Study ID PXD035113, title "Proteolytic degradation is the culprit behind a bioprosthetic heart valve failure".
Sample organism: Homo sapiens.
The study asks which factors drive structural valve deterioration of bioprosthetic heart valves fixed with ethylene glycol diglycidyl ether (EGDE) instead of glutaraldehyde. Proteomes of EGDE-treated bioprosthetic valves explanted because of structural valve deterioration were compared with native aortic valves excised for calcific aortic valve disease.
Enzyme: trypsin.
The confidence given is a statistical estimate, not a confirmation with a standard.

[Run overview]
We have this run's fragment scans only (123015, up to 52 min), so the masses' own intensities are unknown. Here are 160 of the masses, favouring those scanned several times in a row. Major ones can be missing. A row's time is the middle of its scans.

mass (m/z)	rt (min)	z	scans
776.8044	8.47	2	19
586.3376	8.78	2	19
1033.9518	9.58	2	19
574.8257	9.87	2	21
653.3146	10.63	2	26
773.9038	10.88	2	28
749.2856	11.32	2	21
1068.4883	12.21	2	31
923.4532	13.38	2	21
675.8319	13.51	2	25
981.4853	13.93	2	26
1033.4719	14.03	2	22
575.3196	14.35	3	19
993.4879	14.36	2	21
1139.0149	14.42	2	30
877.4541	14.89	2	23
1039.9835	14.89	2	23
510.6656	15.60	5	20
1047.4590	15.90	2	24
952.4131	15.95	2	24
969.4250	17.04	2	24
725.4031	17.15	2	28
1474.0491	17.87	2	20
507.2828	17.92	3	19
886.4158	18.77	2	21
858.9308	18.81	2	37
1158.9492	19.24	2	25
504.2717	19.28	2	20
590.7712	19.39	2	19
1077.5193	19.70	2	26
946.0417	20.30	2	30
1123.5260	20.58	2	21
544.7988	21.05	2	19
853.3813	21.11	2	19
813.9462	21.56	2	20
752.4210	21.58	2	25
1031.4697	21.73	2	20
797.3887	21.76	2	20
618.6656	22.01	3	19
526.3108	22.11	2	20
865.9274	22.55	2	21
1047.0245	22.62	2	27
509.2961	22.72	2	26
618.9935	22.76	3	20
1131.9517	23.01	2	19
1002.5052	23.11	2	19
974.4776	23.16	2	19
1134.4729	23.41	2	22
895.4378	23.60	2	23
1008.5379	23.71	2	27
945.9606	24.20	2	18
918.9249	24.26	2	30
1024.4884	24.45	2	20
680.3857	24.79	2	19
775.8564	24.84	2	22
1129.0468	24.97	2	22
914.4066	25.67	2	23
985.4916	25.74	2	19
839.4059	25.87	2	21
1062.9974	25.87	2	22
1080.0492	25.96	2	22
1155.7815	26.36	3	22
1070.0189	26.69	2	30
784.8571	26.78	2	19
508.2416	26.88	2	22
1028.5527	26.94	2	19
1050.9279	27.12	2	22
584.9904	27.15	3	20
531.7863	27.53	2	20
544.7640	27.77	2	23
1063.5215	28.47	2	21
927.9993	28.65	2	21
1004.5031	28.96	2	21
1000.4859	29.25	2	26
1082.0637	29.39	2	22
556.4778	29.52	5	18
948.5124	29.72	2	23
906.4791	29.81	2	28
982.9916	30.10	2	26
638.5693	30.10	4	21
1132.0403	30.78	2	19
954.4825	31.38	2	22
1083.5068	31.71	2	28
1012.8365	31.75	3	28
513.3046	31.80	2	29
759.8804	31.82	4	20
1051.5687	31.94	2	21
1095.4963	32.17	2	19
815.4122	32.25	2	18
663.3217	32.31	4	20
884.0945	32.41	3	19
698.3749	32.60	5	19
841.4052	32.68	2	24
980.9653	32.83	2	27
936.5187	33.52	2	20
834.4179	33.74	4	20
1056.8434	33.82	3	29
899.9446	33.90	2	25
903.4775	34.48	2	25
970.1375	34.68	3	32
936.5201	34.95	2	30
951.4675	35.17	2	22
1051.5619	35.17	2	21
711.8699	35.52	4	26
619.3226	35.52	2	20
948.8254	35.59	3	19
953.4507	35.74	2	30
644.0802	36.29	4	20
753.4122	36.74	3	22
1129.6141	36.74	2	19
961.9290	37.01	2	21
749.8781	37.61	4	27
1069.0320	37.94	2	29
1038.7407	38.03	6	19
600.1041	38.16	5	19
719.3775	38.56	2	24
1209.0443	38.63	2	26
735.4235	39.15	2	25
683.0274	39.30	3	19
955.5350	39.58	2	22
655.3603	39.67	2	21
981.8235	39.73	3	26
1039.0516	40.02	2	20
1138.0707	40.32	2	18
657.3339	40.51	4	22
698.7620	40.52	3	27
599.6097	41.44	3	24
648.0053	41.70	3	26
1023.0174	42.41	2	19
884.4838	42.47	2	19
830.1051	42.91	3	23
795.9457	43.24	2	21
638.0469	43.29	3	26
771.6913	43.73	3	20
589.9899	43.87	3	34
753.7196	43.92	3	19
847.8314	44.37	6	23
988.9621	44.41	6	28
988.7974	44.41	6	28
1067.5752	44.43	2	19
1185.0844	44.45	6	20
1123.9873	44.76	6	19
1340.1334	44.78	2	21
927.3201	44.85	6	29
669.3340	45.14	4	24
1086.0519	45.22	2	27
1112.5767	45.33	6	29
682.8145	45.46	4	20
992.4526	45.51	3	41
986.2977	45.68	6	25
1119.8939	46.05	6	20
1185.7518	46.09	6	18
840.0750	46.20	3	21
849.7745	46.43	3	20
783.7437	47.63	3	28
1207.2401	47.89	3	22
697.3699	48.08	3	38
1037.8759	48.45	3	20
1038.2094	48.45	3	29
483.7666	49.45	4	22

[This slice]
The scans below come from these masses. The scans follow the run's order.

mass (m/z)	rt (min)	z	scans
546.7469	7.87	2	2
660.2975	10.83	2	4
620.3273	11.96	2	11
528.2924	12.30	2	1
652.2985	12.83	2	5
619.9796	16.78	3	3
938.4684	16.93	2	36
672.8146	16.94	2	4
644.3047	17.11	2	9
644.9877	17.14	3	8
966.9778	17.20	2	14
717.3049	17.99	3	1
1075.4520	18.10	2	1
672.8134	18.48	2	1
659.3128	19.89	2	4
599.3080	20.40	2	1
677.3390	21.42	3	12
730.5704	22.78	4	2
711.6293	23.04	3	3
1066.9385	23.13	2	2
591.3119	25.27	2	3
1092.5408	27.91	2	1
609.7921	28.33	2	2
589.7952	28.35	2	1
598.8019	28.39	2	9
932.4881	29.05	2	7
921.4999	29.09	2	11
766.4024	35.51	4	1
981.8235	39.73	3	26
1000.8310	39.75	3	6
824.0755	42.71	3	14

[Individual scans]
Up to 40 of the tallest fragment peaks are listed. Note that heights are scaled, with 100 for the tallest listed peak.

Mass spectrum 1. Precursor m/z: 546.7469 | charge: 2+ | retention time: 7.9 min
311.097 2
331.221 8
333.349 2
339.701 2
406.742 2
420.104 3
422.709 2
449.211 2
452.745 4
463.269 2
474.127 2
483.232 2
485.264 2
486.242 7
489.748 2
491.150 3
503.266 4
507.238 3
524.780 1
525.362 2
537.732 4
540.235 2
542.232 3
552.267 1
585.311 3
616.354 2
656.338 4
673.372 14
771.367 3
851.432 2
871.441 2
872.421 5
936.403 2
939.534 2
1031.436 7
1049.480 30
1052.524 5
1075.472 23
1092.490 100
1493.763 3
Fragment ions:
m/z 331.22: y2 +RR
m/z 503.27: y4 +GD
m/z 673.37: y6 +AV
m/z 491.15: b4
m/z 485.26: y4-H2O
m/z 486.24: y4-NH3
m/z 585.31: y5-NH3
m/z 656.34: y6-NH3
m/z 771.37: y7-NH3
m/z 871.44: y8-H2O
m/z 872.42: y8-NH3
m/z 537.73: prec-H2O²⁺
m/z 1092.49: prec
Likeliest peptide: (carb)-C(cam)TDAVGDRR - 0.90

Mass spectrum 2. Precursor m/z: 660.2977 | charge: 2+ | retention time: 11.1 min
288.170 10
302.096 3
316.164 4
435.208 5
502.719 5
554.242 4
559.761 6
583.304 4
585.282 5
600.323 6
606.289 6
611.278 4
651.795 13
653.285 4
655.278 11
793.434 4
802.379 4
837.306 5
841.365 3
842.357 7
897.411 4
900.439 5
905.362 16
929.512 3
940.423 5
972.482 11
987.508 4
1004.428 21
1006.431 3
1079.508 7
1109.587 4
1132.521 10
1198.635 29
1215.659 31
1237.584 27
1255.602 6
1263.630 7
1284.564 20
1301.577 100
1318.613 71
Fragment ions:
m/z 435.21: y3 +C(cam)QK
m/z 905.36: y7
m/z 1004.43: y8 +V
m/z 502.72: y8²⁺
m/z 316.16: b2 +W(ox)L
m/z 841.37: y7-CH4SO
m/z 288.17: a2
m/z 651.80: prec-NH3²⁺
Likeliest peptide: W(ox)LVGEM(ox)HC(cam)QK - 0.35

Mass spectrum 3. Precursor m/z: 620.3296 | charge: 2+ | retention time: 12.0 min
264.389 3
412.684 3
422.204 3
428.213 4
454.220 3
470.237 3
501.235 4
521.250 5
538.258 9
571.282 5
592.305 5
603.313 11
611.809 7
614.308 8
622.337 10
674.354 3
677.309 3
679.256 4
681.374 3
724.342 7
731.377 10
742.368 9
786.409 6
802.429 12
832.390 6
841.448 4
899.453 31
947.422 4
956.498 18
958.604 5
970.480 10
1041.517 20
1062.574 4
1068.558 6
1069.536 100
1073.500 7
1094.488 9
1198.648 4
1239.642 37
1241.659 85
Fragment ions:
m/z 614.31: y5
m/z 742.37: y6 +Q
m/z 970.48: y8 +EV
m/z 1041.52: y9 +A
Likeliest peptide: VVAEVQIC(cam)HGK - 0.99

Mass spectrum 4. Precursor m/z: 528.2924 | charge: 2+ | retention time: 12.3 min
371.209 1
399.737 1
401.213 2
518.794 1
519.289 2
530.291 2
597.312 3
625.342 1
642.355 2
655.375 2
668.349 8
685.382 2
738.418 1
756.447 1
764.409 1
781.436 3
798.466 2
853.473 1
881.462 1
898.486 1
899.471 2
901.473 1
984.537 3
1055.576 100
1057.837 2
Fragment ions:
m/z 401.21: y3 +PER
m/z 685.38: y6 +AGR
m/z 798.47: y7 +L
m/z 399.74: y7²⁺
m/z 984.54: y8 +W
m/z 371.21: b3 +AWL
m/z 655.38: b6 +AGR
m/z 881.46: b8 +PE
m/z 597.31: y5-NH3
m/z 668.35: y6-NH3
m/z 781.44: y7-NH3
m/z 853.47: a8
m/z 519.29: prec-H2O²⁺
m/z 1055.58: prec
Likeliest peptide: AWLAGRPER - 0.99

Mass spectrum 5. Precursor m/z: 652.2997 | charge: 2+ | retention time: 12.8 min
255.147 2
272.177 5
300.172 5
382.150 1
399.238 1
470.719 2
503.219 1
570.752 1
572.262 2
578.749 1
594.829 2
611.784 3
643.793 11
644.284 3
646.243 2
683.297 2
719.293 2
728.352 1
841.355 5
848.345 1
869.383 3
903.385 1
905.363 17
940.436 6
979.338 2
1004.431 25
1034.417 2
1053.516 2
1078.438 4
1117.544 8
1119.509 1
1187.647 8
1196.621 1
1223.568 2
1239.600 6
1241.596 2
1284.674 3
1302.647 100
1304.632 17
Fragment ions:
m/z 572.26: y4
m/z 719.29: y5 +M(ox)
m/z 848.35: y6 +E
m/z 905.36: y7 +G
m/z 1004.43: y8 +V
m/z 300.17: b2 +WL
m/z 399.24: b3 +V
m/z 869.38: b7
m/z 940.44: y8-CH4SO
m/z 1053.52: y9-CH4SO
m/z 272.18: a2
m/z 643.79: prec-NH3²⁺
Likeliest peptide: WLVGEM(ox)HC(cam)QK - 0.99

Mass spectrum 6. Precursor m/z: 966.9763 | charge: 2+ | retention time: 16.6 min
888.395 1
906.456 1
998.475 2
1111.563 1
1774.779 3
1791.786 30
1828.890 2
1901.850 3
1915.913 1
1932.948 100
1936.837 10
Fragment ions: none made
Likeliest peptide: no peptide assigned

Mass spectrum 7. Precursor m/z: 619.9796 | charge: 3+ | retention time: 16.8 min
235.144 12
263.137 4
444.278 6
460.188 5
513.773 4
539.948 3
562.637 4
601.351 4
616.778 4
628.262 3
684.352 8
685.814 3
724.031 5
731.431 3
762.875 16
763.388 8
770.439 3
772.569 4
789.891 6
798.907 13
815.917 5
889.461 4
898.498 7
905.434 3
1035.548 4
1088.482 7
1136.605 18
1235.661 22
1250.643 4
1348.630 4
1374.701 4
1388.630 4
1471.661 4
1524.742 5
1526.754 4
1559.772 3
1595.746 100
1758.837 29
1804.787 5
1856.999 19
Fragment ions:
m/z 444.28: y4
m/z 770.44: y8
m/z 898.50: y9 +Q
m/z 1035.55: y10 +H
m/z 1136.61: y11 +T
m/z 1235.66: y12 +V
m/z 1524.74: y14 +C(cam)E
m/z 762.88: y14²⁺
m/z 1758.84: y16 +YA
m/z 263.14: b2 +VY
m/z 1088.48: b9
m/z 789.89: y15-NH3²⁺
m/z 235.14: a2
m/z 460.19: internal AC(cam)EV
Likeliest peptide: VYAC(cam)EVTHQGLSS(-h2o)PVTK - 0.40; else VYAC(cam)EVTHQGLS(-h2o)SPVTK - 0.40
The site of the modification is ambiguous.

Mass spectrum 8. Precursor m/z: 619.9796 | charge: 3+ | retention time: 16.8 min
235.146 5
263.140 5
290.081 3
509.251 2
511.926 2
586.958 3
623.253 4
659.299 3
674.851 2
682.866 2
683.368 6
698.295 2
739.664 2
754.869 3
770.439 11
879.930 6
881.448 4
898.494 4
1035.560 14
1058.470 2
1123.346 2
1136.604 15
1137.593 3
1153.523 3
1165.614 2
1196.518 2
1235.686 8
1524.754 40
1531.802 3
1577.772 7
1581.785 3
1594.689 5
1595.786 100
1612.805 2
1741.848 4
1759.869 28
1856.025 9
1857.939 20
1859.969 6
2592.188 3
Fragment ions:
m/z 770.44: y8
m/z 898.49: y9 +Q
m/z 1035.56: y10 +H
m/z 1136.60: y11 +T
m/z 1235.69: y12 +V
m/z 682.87: y13²⁺ +E
m/z 1524.75: y14 +C(cam)
m/z 1595.79: y15 +A
m/z 879.93: y16²⁺ +Y
m/z 586.96: y16³⁺
m/z 263.14: b2 +VY
m/z 623.25: b5 +AC(cam)E
m/z 1577.77: y15-H2O
m/z 1741.85: y16-NH3
m/z 235.15: a2
m/z 290.08: internal C(cam)E
Likeliest peptide: VYAC(cam)EVTHQGLSSPVT(-h2o)K - 0.35; else VYAC(cam)EVTHQGLS(-h2o)SPVTK - 0.25; else VYAC(cam)EVTHQGLSS(-h2o)PVTK - 0.25
The site of the modification is ambiguous.

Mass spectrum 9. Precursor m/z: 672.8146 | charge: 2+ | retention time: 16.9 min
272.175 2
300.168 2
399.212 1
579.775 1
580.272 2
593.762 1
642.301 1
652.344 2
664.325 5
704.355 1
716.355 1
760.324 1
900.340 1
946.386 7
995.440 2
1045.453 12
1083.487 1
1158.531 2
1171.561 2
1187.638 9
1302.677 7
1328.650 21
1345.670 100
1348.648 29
Fragment ions:
m/z 760.32: y5
m/z 946.39: y7 +GE
m/z 1045.45: y8 +V
m/z 1158.53: y9 +L
m/z 579.78: y9²⁺
m/z 300.17: b2 +WL
m/z 716.36: b6
m/z 272.18: a2
Likeliest peptide: WLVGEMH(cam)C(cam)QK - 0.30; else WLVGEM(cam)HC(cam)QK - 0.10
The site of the modification is ambiguous.

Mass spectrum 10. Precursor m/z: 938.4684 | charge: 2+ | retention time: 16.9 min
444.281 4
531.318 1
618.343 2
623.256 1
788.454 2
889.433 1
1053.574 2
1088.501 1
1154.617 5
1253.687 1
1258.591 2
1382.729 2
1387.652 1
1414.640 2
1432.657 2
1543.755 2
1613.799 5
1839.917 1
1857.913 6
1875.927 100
Fragment ions:
m/z 444.28: y4
m/z 531.32: y5 +S
m/z 618.34: y6 +S
m/z 788.45: y8 +GL
m/z 1053.57: y10 +HQ
m/z 1154.62: y11 +T
m/z 1253.69: y12 +V
m/z 1382.73: y13 +E
m/z 1613.80: y15 +AC(cam)
m/z 623.26: b5
m/z 1258.59: b11
m/z 1432.66: b13 +SS
m/z 1414.64: b13-H2O
m/z 1875.93: prec
Likeliest peptide: VYAC(cam)EVTHQGLSSPVTK - 0.99

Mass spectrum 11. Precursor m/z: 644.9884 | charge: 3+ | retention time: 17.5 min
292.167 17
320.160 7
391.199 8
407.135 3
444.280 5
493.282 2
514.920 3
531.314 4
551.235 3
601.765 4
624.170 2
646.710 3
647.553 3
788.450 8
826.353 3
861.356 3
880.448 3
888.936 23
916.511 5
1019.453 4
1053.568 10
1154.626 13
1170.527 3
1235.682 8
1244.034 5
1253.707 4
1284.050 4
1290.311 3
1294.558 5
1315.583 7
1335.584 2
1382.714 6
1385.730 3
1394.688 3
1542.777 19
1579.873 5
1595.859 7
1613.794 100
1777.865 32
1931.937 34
Relative to scan 10, this peptide measures about 57.02 Da heavier. Recurring here: that scan's y4, y5, y8, y10, y11, y12, y13 and y15.
Fragment ions:
m/z 444.28: y4
m/z 531.31: y5 +S
m/z 788.45: y8 +GLS
m/z 916.51: y9 +Q
m/z 1053.57: y10 +H
m/z 1154.63: y11 +T
m/z 1253.71: y12 +V
m/z 1382.71: y13 +E
m/z 1542.78: y14 +C(cam)
m/z 1613.79: y15 +A
m/z 888.94: y16²⁺ +Y
m/z 320.16: b2 +(cam)-VY
m/z 391.20: b3 +A
m/z 551.24: b4 +C(cam)
m/z 601.77: b10²⁺
m/z 1235.68: y12-H2O
m/z 292.17: a2
Likeliest peptide: (cam)-VYAC(cam)EVTHQGLSSPVTK - 0.85

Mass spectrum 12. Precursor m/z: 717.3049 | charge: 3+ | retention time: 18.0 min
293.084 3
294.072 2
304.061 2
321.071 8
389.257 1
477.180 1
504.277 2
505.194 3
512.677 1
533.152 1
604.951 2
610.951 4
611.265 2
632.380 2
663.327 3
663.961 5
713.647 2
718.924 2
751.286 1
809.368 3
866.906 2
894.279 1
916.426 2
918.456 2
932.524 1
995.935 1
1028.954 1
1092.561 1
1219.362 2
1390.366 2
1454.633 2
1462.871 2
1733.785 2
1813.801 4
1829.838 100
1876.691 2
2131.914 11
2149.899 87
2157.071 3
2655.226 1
Fragment ions:
m/z 389.26: y3 +NKK
m/z 504.28: y4 +D
m/z 632.38: y5 +K
m/z 663.33: y11²⁺
m/z 809.37: y13²⁺ +YE
m/z 866.91: y14²⁺ +D
m/z 1829.84: y15 +P
m/z 663.96: y16³⁺ +C(cam)
m/z 321.07: b2 +C(cam)C(cam)
m/z 533.15: b4 +PD
m/z 1219.36: b9
m/z 894.28: b7-H2O
m/z 2149.90: prec
m/z 505.19: internal PDYE
Likeliest peptide: C(cam)C(cam)PDYESFC(cam)AEVKDNKK - 0.99

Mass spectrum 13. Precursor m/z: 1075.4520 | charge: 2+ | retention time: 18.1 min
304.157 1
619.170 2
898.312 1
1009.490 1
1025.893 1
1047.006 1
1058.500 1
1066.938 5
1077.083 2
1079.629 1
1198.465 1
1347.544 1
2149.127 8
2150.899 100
Fragment ions:
m/z 1066.94: prec-NH3²⁺
Likeliest peptide: C(cam)C(cam)PDYESFC(cam)AEVKDNKK - 0.60

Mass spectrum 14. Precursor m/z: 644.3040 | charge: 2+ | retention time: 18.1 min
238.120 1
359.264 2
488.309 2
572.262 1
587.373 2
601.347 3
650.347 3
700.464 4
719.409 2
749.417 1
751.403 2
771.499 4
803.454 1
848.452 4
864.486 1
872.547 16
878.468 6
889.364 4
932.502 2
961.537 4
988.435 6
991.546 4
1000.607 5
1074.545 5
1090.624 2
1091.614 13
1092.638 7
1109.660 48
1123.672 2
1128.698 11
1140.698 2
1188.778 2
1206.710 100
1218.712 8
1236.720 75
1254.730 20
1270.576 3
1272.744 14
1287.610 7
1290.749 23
Against scan 5, this peptide measures about 15.99 Da lighter. Recurring here: that scan's y4. Moved by the same mass: that scan's y7 to 889.36, y8 to 988.44.
Fragment ions:
m/z 572.26: y4
m/z 889.36: y7 +GEM
m/z 988.44: y8 +V
Likeliest peptide: WLVGEMHC(cam)QK - 0.90

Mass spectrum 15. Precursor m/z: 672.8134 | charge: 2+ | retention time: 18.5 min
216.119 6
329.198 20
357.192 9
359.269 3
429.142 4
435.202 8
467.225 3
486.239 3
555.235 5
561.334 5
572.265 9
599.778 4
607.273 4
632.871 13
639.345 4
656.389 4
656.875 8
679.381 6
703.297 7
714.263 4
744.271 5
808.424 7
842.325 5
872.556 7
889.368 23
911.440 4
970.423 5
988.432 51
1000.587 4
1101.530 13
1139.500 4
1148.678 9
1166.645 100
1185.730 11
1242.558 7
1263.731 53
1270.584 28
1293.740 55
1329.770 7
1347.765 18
Compared with scan 14, the neutral mass is about 57.02 Da heavier. Recurring here: scan 14's y4, y7 and y8.
Fragment ions:
m/z 435.20: y3 +C(cam)QK
m/z 572.27: y4 +H
m/z 703.30: y5 +M
m/z 889.37: y7 +GE
m/z 988.43: y8 +V
m/z 1101.53: y9 +L
m/z 357.19: b2 +(cam)-WL
m/z 555.24: y4-NH3
m/z 970.42: y8-H2O
m/z 329.20: a2
Likeliest peptide: (cam)-WLVGEMHC(cam)QK - 0.85

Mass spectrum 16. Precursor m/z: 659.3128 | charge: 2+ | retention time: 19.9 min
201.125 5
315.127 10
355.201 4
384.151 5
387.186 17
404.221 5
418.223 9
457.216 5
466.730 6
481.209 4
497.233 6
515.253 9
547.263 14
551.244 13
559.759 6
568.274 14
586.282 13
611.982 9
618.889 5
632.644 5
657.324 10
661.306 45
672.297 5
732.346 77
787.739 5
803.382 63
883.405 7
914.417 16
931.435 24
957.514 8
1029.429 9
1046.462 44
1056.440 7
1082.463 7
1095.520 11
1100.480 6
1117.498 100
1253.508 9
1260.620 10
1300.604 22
Fragment ions:
m/z 418.22: y3 +WGR
m/z 547.26: y4 +E
m/z 661.31: y5 +N
m/z 732.35: y6 +A
m/z 803.38: y7 +A
m/z 931.44: y8 +Q
m/z 1046.46: y9 +D
m/z 1117.50: y10 +A
m/z 201.13: b2 +SL
m/z 387.19: b4 +AD
m/z 515.25: b5 +Q
m/z 586.28: b6 +A
m/z 657.32: b7 +A
m/z 914.42: y8-NH3
m/z 457.22: y8-H2O²⁺
m/z 1029.43: y9-NH3
m/z 1100.48: y10-NH3
m/z 497.23: b5-H2O
m/z 568.27: b6-H2O
Likeliest peptide: SLADQAANEWGR - 0.99

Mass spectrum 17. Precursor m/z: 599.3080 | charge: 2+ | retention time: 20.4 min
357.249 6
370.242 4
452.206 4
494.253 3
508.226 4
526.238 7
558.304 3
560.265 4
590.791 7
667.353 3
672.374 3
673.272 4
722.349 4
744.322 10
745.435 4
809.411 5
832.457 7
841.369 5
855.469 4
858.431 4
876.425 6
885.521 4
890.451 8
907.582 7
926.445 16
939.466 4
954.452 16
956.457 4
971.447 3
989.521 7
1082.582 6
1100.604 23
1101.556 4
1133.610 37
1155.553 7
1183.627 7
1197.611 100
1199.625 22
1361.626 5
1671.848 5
Fragment ions:
m/z 357.25: y3 +LPK
m/z 672.37: y6 +M(ox)AP
m/z 526.24: b5
m/z 673.27: b6 +M(ox)
m/z 744.32: b7 +A
m/z 841.37: b8 +P
m/z 954.45: b9 +L
m/z 745.44: y7-CH4SO
m/z 508.23: b5-H2O
m/z 890.45: b9-CH4SO
m/z 590.79: prec-NH3²⁺
m/z 1197.61: prec
Likeliest peptide: PGFSHM(ox)APLPK - 0.99

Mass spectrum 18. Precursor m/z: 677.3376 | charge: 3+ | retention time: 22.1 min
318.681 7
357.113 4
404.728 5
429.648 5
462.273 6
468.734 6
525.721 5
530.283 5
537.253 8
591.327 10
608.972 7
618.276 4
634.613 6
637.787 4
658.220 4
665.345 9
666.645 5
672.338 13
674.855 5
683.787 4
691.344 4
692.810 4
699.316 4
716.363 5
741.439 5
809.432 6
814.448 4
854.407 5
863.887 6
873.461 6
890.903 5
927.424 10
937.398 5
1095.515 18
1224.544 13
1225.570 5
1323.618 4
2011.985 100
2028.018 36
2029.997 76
Fragment ions:
m/z 1095.52: y9
m/z 1224.54: y10 +E
m/z 1323.62: y11 +V
m/z 318.68: b5²⁺
m/z 2030.00: prec
Likeliest peptide: QLKEHAVEGDC(cam)DFQLLK - 0.90

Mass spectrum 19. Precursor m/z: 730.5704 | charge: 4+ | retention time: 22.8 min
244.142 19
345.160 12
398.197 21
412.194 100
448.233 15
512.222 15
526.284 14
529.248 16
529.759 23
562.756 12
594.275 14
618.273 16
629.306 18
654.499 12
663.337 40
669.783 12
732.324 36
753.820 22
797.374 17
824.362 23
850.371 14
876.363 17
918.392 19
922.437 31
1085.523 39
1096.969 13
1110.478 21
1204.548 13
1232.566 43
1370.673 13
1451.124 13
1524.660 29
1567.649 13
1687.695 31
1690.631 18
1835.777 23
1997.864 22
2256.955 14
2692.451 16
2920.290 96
Fragment ions:
m/z 629.31: y5
m/z 876.36: y7 +SC(cam)
m/z 512.22: y8²⁺ +F
m/z 1110.48: y9 +S
m/z 1524.66: y13
m/z 1687.70: y14 +Y
m/z 1997.86: y16 +YF
m/z 2256.96: y18 +C(cam)V
m/z 244.14: b2 +SR
m/z 526.28: b5 +PAN
m/z 663.34: b6 +H
m/z 412.19: b7²⁺ +C(cam)
m/z 922.44: b8 +V
m/z 1085.52: b9 +Y
m/z 1232.57: b10 +F
m/z 1567.65: b13 +YGD
m/z 753.82: y13-H2O²⁺
Likeliest peptide: SRPANHC(cam)VYFYGDEISFSC(cam)HETSR - 0.90

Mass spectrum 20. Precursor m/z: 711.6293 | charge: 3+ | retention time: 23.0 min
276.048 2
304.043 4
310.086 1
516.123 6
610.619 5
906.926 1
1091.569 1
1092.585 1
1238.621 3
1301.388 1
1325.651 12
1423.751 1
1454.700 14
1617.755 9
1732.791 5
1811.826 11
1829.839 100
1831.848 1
Fragment ions:
m/z 1238.62: y10
m/z 1325.65: y11 +S
m/z 1454.70: y12 +E
m/z 1617.76: y13 +Y
m/z 1732.79: y14 +D
m/z 1829.84: y15 +P
m/z 610.62: y15³⁺
m/z 304.04: b2 +C(pyrocam)C(cam)
m/z 516.12: b4 +PD
m/z 1811.83: y15-H2O
m/z 276.05: a2
Likeliest peptide: C(pyrocam)C(cam)PDYESFC(cam)AEVKDNKK - 0.40

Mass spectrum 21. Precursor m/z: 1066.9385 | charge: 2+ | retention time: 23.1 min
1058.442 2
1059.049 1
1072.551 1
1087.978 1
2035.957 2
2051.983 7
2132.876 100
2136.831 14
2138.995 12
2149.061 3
Fragment ions:
m/z 1058.44: prec-NH3²⁺
m/z 2132.88: prec
Likeliest peptide: C(pyrocam)C(cam)PDYESFC(cam)AEVKDNKK - 0.30

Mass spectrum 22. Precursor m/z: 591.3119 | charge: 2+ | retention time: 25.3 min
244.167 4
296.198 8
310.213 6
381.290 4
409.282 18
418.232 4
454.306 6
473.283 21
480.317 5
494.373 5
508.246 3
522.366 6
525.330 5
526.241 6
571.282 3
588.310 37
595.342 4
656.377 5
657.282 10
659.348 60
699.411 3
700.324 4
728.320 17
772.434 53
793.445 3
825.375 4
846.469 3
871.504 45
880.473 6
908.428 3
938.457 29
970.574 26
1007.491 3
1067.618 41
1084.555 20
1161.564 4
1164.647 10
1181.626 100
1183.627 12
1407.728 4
Relative to scan 17, this peptide measures about 15.99 Da lighter. The peaks in common include scan 17's b5. Moved by the same mass: that scan's b6 to 657.28, b7 to 728.32, b8 to 825.38, b9 to 938.46, y6 to 656.38.
Fragment ions:
m/z 244.17: y2 +PK
m/z 454.31: y4 +PL
m/z 525.33: y5 +A
m/z 656.38: y6 +M
m/z 793.45: y7 +H
m/z 880.47: y8 +S
m/z 1084.56: y10 +GF
m/z 526.24: b5
m/z 657.28: b6 +M
m/z 728.32: b7 +A
m/z 825.38: b8 +P
m/z 938.46: b9 +L
m/z 700.32: a7
Likeliest peptide: PGFSHMAPLPK - 0.99

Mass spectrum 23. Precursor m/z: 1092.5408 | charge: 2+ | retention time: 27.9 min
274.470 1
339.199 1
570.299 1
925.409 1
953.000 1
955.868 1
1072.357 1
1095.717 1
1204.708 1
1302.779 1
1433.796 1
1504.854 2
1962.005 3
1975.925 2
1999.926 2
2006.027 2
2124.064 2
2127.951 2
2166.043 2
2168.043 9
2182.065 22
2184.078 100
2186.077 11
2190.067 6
Fragment ions:
m/z 1999.93: y19
m/z 1433.80: b14
m/z 1504.85: b15 +A
m/z 953.00: b19²⁺
m/z 2006.03: b20 +T
m/z 2184.08: prec
Likeliest peptide: LAGKPTHVNVSVVMAEVDGTC(cam) - 0.75

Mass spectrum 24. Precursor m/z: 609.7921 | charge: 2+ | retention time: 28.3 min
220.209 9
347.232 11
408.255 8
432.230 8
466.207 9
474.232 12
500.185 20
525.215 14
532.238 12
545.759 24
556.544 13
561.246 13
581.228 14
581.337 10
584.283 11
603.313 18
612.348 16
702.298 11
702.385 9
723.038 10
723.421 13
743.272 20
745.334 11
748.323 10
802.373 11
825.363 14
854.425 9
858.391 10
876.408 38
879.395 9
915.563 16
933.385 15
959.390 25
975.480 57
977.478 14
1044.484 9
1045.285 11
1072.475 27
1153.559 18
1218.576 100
Fragment ions:
m/z 347.23: y3 +SLK
m/z 581.34: y5 +FS
m/z 876.41: y8 +TD(na)G
m/z 975.48: y9 +V
m/z 581.23: b5
m/z 959.39: b9
m/z 1072.48: b10 +L
m/z 858.39: y8-H2O
m/z 1044.48: a10
m/z 1218.58: prec
Likeliest peptide: GWVTDGFSSLK, carrying a sodium ion in place of a proton (+21.982 Da) at an undetermined site - 0.90

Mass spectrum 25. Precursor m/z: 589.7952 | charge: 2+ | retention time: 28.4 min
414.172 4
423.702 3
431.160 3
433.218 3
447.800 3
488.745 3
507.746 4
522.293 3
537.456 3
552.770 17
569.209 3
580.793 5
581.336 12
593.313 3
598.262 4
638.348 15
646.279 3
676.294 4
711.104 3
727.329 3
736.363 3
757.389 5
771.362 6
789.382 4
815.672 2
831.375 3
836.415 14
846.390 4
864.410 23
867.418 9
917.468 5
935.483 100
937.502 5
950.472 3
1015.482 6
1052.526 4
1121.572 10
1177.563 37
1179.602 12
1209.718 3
Against scan 24, the neutral mass is about 39.99 Da lighter. Recurring here: scan 24's y5. Moved by the same mass: that scan's y8 to 836.42, y9 to 935.48.
Fragment ions:
m/z 581.34: y5
m/z 638.35: y6 +G
m/z 836.42: y8 +T(-h2o)D
m/z 935.48: y9 +V
m/z 1121.57: y10 +W
m/z 598.26: b6
m/z 736.36: y7-NH3
m/z 917.47: y9-H2O
m/z 552.77: y10-NH3²⁺
m/z 727.33: b7-H2O
m/z 580.79: prec-H2O²⁺
Likeliest peptide: GWVT(-h2o)DGFSSLK - 0.60; else GWVTD(-h2o)GFSSLK - 0.30
The site of the modification is ambiguous.

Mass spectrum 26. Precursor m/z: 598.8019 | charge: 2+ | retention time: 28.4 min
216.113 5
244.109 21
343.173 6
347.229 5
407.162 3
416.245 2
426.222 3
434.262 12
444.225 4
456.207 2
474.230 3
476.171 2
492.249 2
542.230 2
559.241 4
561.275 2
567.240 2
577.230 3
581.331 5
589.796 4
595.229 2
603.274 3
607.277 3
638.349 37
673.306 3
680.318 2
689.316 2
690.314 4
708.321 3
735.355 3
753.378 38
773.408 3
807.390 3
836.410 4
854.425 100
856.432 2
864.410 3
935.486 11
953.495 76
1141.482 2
Against scan 24, this peptide measures about 21.98 Da lighter. The peaks in common include that scan's y3 and y5. Moved by the same mass: scan 24's y8 to 854.43, y9 to 953.50.
Fragment ions:
m/z 347.23: y3 +SLK
m/z 434.26: y4 +S
m/z 581.33: y5 +F
m/z 638.35: y6 +G
m/z 753.38: y7 +D
m/z 854.43: y8 +T
m/z 953.50: y9 +V
m/z 244.11: b2 +GW
m/z 343.17: b3 +V
m/z 444.23: b4 +T
m/z 416.25: y4-H2O
m/z 836.41: y8-H2O
m/z 935.49: y9-H2O
m/z 216.11: a2
m/z 589.80: prec-H2O²⁺
Likeliest peptide: GWVTDGFSSLK - 0.99

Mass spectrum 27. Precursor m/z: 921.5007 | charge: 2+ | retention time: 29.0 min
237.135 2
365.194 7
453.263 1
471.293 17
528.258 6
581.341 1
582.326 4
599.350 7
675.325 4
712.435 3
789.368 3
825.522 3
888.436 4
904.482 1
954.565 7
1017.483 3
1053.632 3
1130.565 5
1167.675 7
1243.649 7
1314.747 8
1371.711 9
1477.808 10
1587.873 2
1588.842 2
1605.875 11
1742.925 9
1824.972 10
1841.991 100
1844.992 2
Fragment ions:
m/z 471.29: y5
m/z 599.35: y6 +Q
m/z 712.44: y7 +I
m/z 825.52: y8 +L
m/z 954.57: y9 +E
m/z 1053.63: y10 +V
m/z 1167.68: y11 +N
m/z 1314.75: y12 +F
m/z 1477.81: y13 +Y
m/z 1605.88: y14 +Q
m/z 1742.93: y15 +H
m/z 237.14: b2 +VH
m/z 365.19: b3 +Q
m/z 528.26: b4 +Y
m/z 675.33: b5 +F
m/z 789.37: b6 +N
m/z 888.44: b7 +V
m/z 1017.48: b8 +E
m/z 1130.57: b9 +L
m/z 1243.65: b10 +I
m/z 1371.71: b11 +Q
m/z 582.33: y6-NH3
m/z 1588.84: y14-NH3
m/z 1841.99: prec
Likeliest peptide: VHQYFNVELIQPGAVK - 0.99

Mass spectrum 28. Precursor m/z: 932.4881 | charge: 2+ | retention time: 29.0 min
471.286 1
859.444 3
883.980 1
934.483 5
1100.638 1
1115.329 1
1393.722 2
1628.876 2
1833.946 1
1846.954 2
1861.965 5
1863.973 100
Fragment ions:
m/z 471.29: y5
m/z 859.44: b15²⁺
m/z 1863.97: prec
Likeliest peptide: VHQYFNVELIQPGAVK and a sodium ion in place of a proton (+21.982 Da), position not fixed by the fragments - 0.40

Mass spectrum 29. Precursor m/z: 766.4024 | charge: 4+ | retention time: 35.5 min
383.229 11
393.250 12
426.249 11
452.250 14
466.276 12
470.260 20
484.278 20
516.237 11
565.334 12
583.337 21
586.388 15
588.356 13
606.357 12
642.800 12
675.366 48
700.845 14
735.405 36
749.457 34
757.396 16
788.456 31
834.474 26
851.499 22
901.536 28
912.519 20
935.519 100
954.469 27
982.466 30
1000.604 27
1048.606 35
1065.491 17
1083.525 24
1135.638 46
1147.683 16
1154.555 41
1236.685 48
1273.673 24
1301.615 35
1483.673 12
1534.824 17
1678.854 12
Fragment ions:
m/z 393.25: y3 +FVK
m/z 606.36: y5 +NV
m/z 735.41: y6 +E
m/z 834.47: y7 +V
m/z 935.52: y8 +T
m/z 1048.61: y9 +I
m/z 1135.64: y10 +S
m/z 1236.69: y11 +T
m/z 982.47: b9-H2O
Likeliest peptide: Q(deam)TAC(cam)KPEIAYAYKVSITSITVENVFVK picked at isotope +2 - 0.50; else QTAC(cam)KPEIAYAYKVSITSITVENVFVK picked at isotope +3 - 0.35
The 1 Da shift has two readings: isotope or deamidation.

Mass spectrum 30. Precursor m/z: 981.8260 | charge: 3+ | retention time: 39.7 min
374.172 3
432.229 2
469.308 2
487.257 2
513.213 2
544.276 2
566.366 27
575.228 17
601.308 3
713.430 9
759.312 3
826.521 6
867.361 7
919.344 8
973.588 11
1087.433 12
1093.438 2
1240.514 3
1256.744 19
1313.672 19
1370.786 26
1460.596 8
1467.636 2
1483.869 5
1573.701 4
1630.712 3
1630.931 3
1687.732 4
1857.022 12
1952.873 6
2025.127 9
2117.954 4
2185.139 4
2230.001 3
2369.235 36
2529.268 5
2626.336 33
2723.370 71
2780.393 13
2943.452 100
Fragment ions:
m/z 469.31: y4
m/z 566.37: y5 +P
m/z 713.43: y6 +F
m/z 826.52: y7 +L
m/z 973.59: y8 +F
m/z 1256.74: y11 +PSV
m/z 1370.79: y13 +GG
m/z 1483.87: y14 +L
m/z 1630.93: y15 +F
m/z 1857.02: y17 +PE
m/z 2025.13: y19 +PA
m/z 2185.14: y20 +C(cam)
m/z 2369.24: y22 +PS
m/z 2529.27: y23 +C(cam)
m/z 2626.34: y24 +P
m/z 1313.67: y24²⁺
m/z 2723.37: y25 +P
m/z 2780.39: y26 +G
m/z 575.23: b5
m/z 759.31: b7 +PS
m/z 919.34: b8 +C(cam)
m/z 1087.43: b10 +PA
m/z 1460.60: b13 +PEF
m/z 1573.70: b14 +L
m/z 1630.71: b15 +G
m/z 1687.73: b16 +G
m/z 2117.95: b20
m/z 1952.87: b19-H2O
m/z 2943.45: prec
m/z 374.17: internal PEF
m/z 487.26: internal PEFL
m/z 513.21: internal PSC(cam)PA
m/z 544.28: internal PEFLG
Likeliest peptide: YGPPC(cam)PSC(cam)PAPEFLGGPSVFLFPPKPK - 0.99

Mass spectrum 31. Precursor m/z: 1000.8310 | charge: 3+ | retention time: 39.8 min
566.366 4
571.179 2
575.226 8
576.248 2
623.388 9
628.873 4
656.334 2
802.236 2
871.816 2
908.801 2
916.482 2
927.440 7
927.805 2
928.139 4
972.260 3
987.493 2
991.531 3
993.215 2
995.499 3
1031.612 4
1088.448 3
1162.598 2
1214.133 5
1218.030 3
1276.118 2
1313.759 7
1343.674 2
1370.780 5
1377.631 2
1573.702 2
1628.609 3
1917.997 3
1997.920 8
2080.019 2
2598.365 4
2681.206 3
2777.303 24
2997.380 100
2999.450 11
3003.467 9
Fragment ions:
m/z 566.37: y5
m/z 628.87: y11²⁺
m/z 1313.76: y12 +G
m/z 1370.78: y13 +G
m/z 575.23: b5
Likeliest peptide: YGPPC(cam)PSC(cam)PAPE(cam)FLGGPSVFLFPPKPK - 0.25

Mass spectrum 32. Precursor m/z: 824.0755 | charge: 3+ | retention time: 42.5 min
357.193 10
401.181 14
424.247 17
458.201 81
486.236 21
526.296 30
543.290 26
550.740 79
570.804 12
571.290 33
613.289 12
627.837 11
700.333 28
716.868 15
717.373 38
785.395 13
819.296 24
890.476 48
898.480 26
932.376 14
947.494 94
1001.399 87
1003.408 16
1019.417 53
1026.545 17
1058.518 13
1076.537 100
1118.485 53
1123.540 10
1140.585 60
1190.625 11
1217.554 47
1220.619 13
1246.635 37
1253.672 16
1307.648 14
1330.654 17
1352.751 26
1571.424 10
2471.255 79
Fragment ions: none made
Likeliest peptide: unassigned

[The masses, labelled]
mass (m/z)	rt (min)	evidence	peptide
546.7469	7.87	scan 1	(carb)-C(cam)TDAVGDRR
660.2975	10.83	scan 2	W(ox)LVGEM(ox)HC(cam)QK (only a guess)
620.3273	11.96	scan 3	VVAEVQIC(cam)HGK
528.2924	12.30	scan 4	AWLAGRPER
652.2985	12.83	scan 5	WLVGEM(ox)HC(cam)QK
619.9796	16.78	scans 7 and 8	VYAC(cam)EVTHQGLSS(-h2o)PVTK (only a guess)
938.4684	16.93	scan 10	VYAC(cam)EVTHQGLSSPVTK
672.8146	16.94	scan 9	WLVGEMH(cam)C(cam)QK (only a guess)
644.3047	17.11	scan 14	WLVGEMHC(cam)QK
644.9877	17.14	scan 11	(cam)-VYAC(cam)EVTHQGLSSPVTK
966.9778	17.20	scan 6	no label
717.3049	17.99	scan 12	C(cam)C(cam)PDYESFC(cam)AEVKDNKK
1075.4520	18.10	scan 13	C(cam)C(cam)PDYESFC(cam)AEVKDNKK (uncertain)
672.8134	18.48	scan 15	(cam)-WLVGEMHC(cam)QK
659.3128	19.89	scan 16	SLADQAANEWGR
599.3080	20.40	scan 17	PGFSHM(ox)APLPK
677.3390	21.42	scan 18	QLKEHAVEGDC(cam)DFQLLK
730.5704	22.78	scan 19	SRPANHC(cam)VYFYGDEISFSC(cam)HETSR
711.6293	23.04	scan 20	C(pyrocam)C(cam)PDYESFC(cam)AEVKDNKK (only a guess)
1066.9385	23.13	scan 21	C(pyrocam)C(cam)PDYESFC(cam)AEVKDNKK (only a guess)
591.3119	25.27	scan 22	PGFSHMAPLPK
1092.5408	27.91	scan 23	LAGKPTHVNVSVVMAEVDGTC(cam) (uncertain)
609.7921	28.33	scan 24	GWVTDGFSSLK with a sodium ion in place of a proton (+21.982 Da) (unlocalised)
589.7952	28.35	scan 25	GWVT(-h2o)DGFSSLK (site uncertain)
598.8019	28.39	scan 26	GWVTDGFSSLK
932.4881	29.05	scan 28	VHQYFNVELIQPGAVK and a sodium ion in place of a proton (+21.982 Da), position not fixed by the fragments (only a guess)
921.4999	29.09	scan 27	VHQYFNVELIQPGAVK
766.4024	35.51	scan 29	Q(deam)TAC(cam)KPEIAYAYKVSITSITVENVFVK picked at isotope +2 (uncertain)
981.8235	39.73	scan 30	YGPPC(cam)PSC(cam)PAPEFLGGPSVFLFPPKPK
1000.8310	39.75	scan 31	YGPPC(cam)PSC(cam)PAPE(cam)FLGGPSVFLFPPKPK (only a guess)
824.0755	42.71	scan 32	no label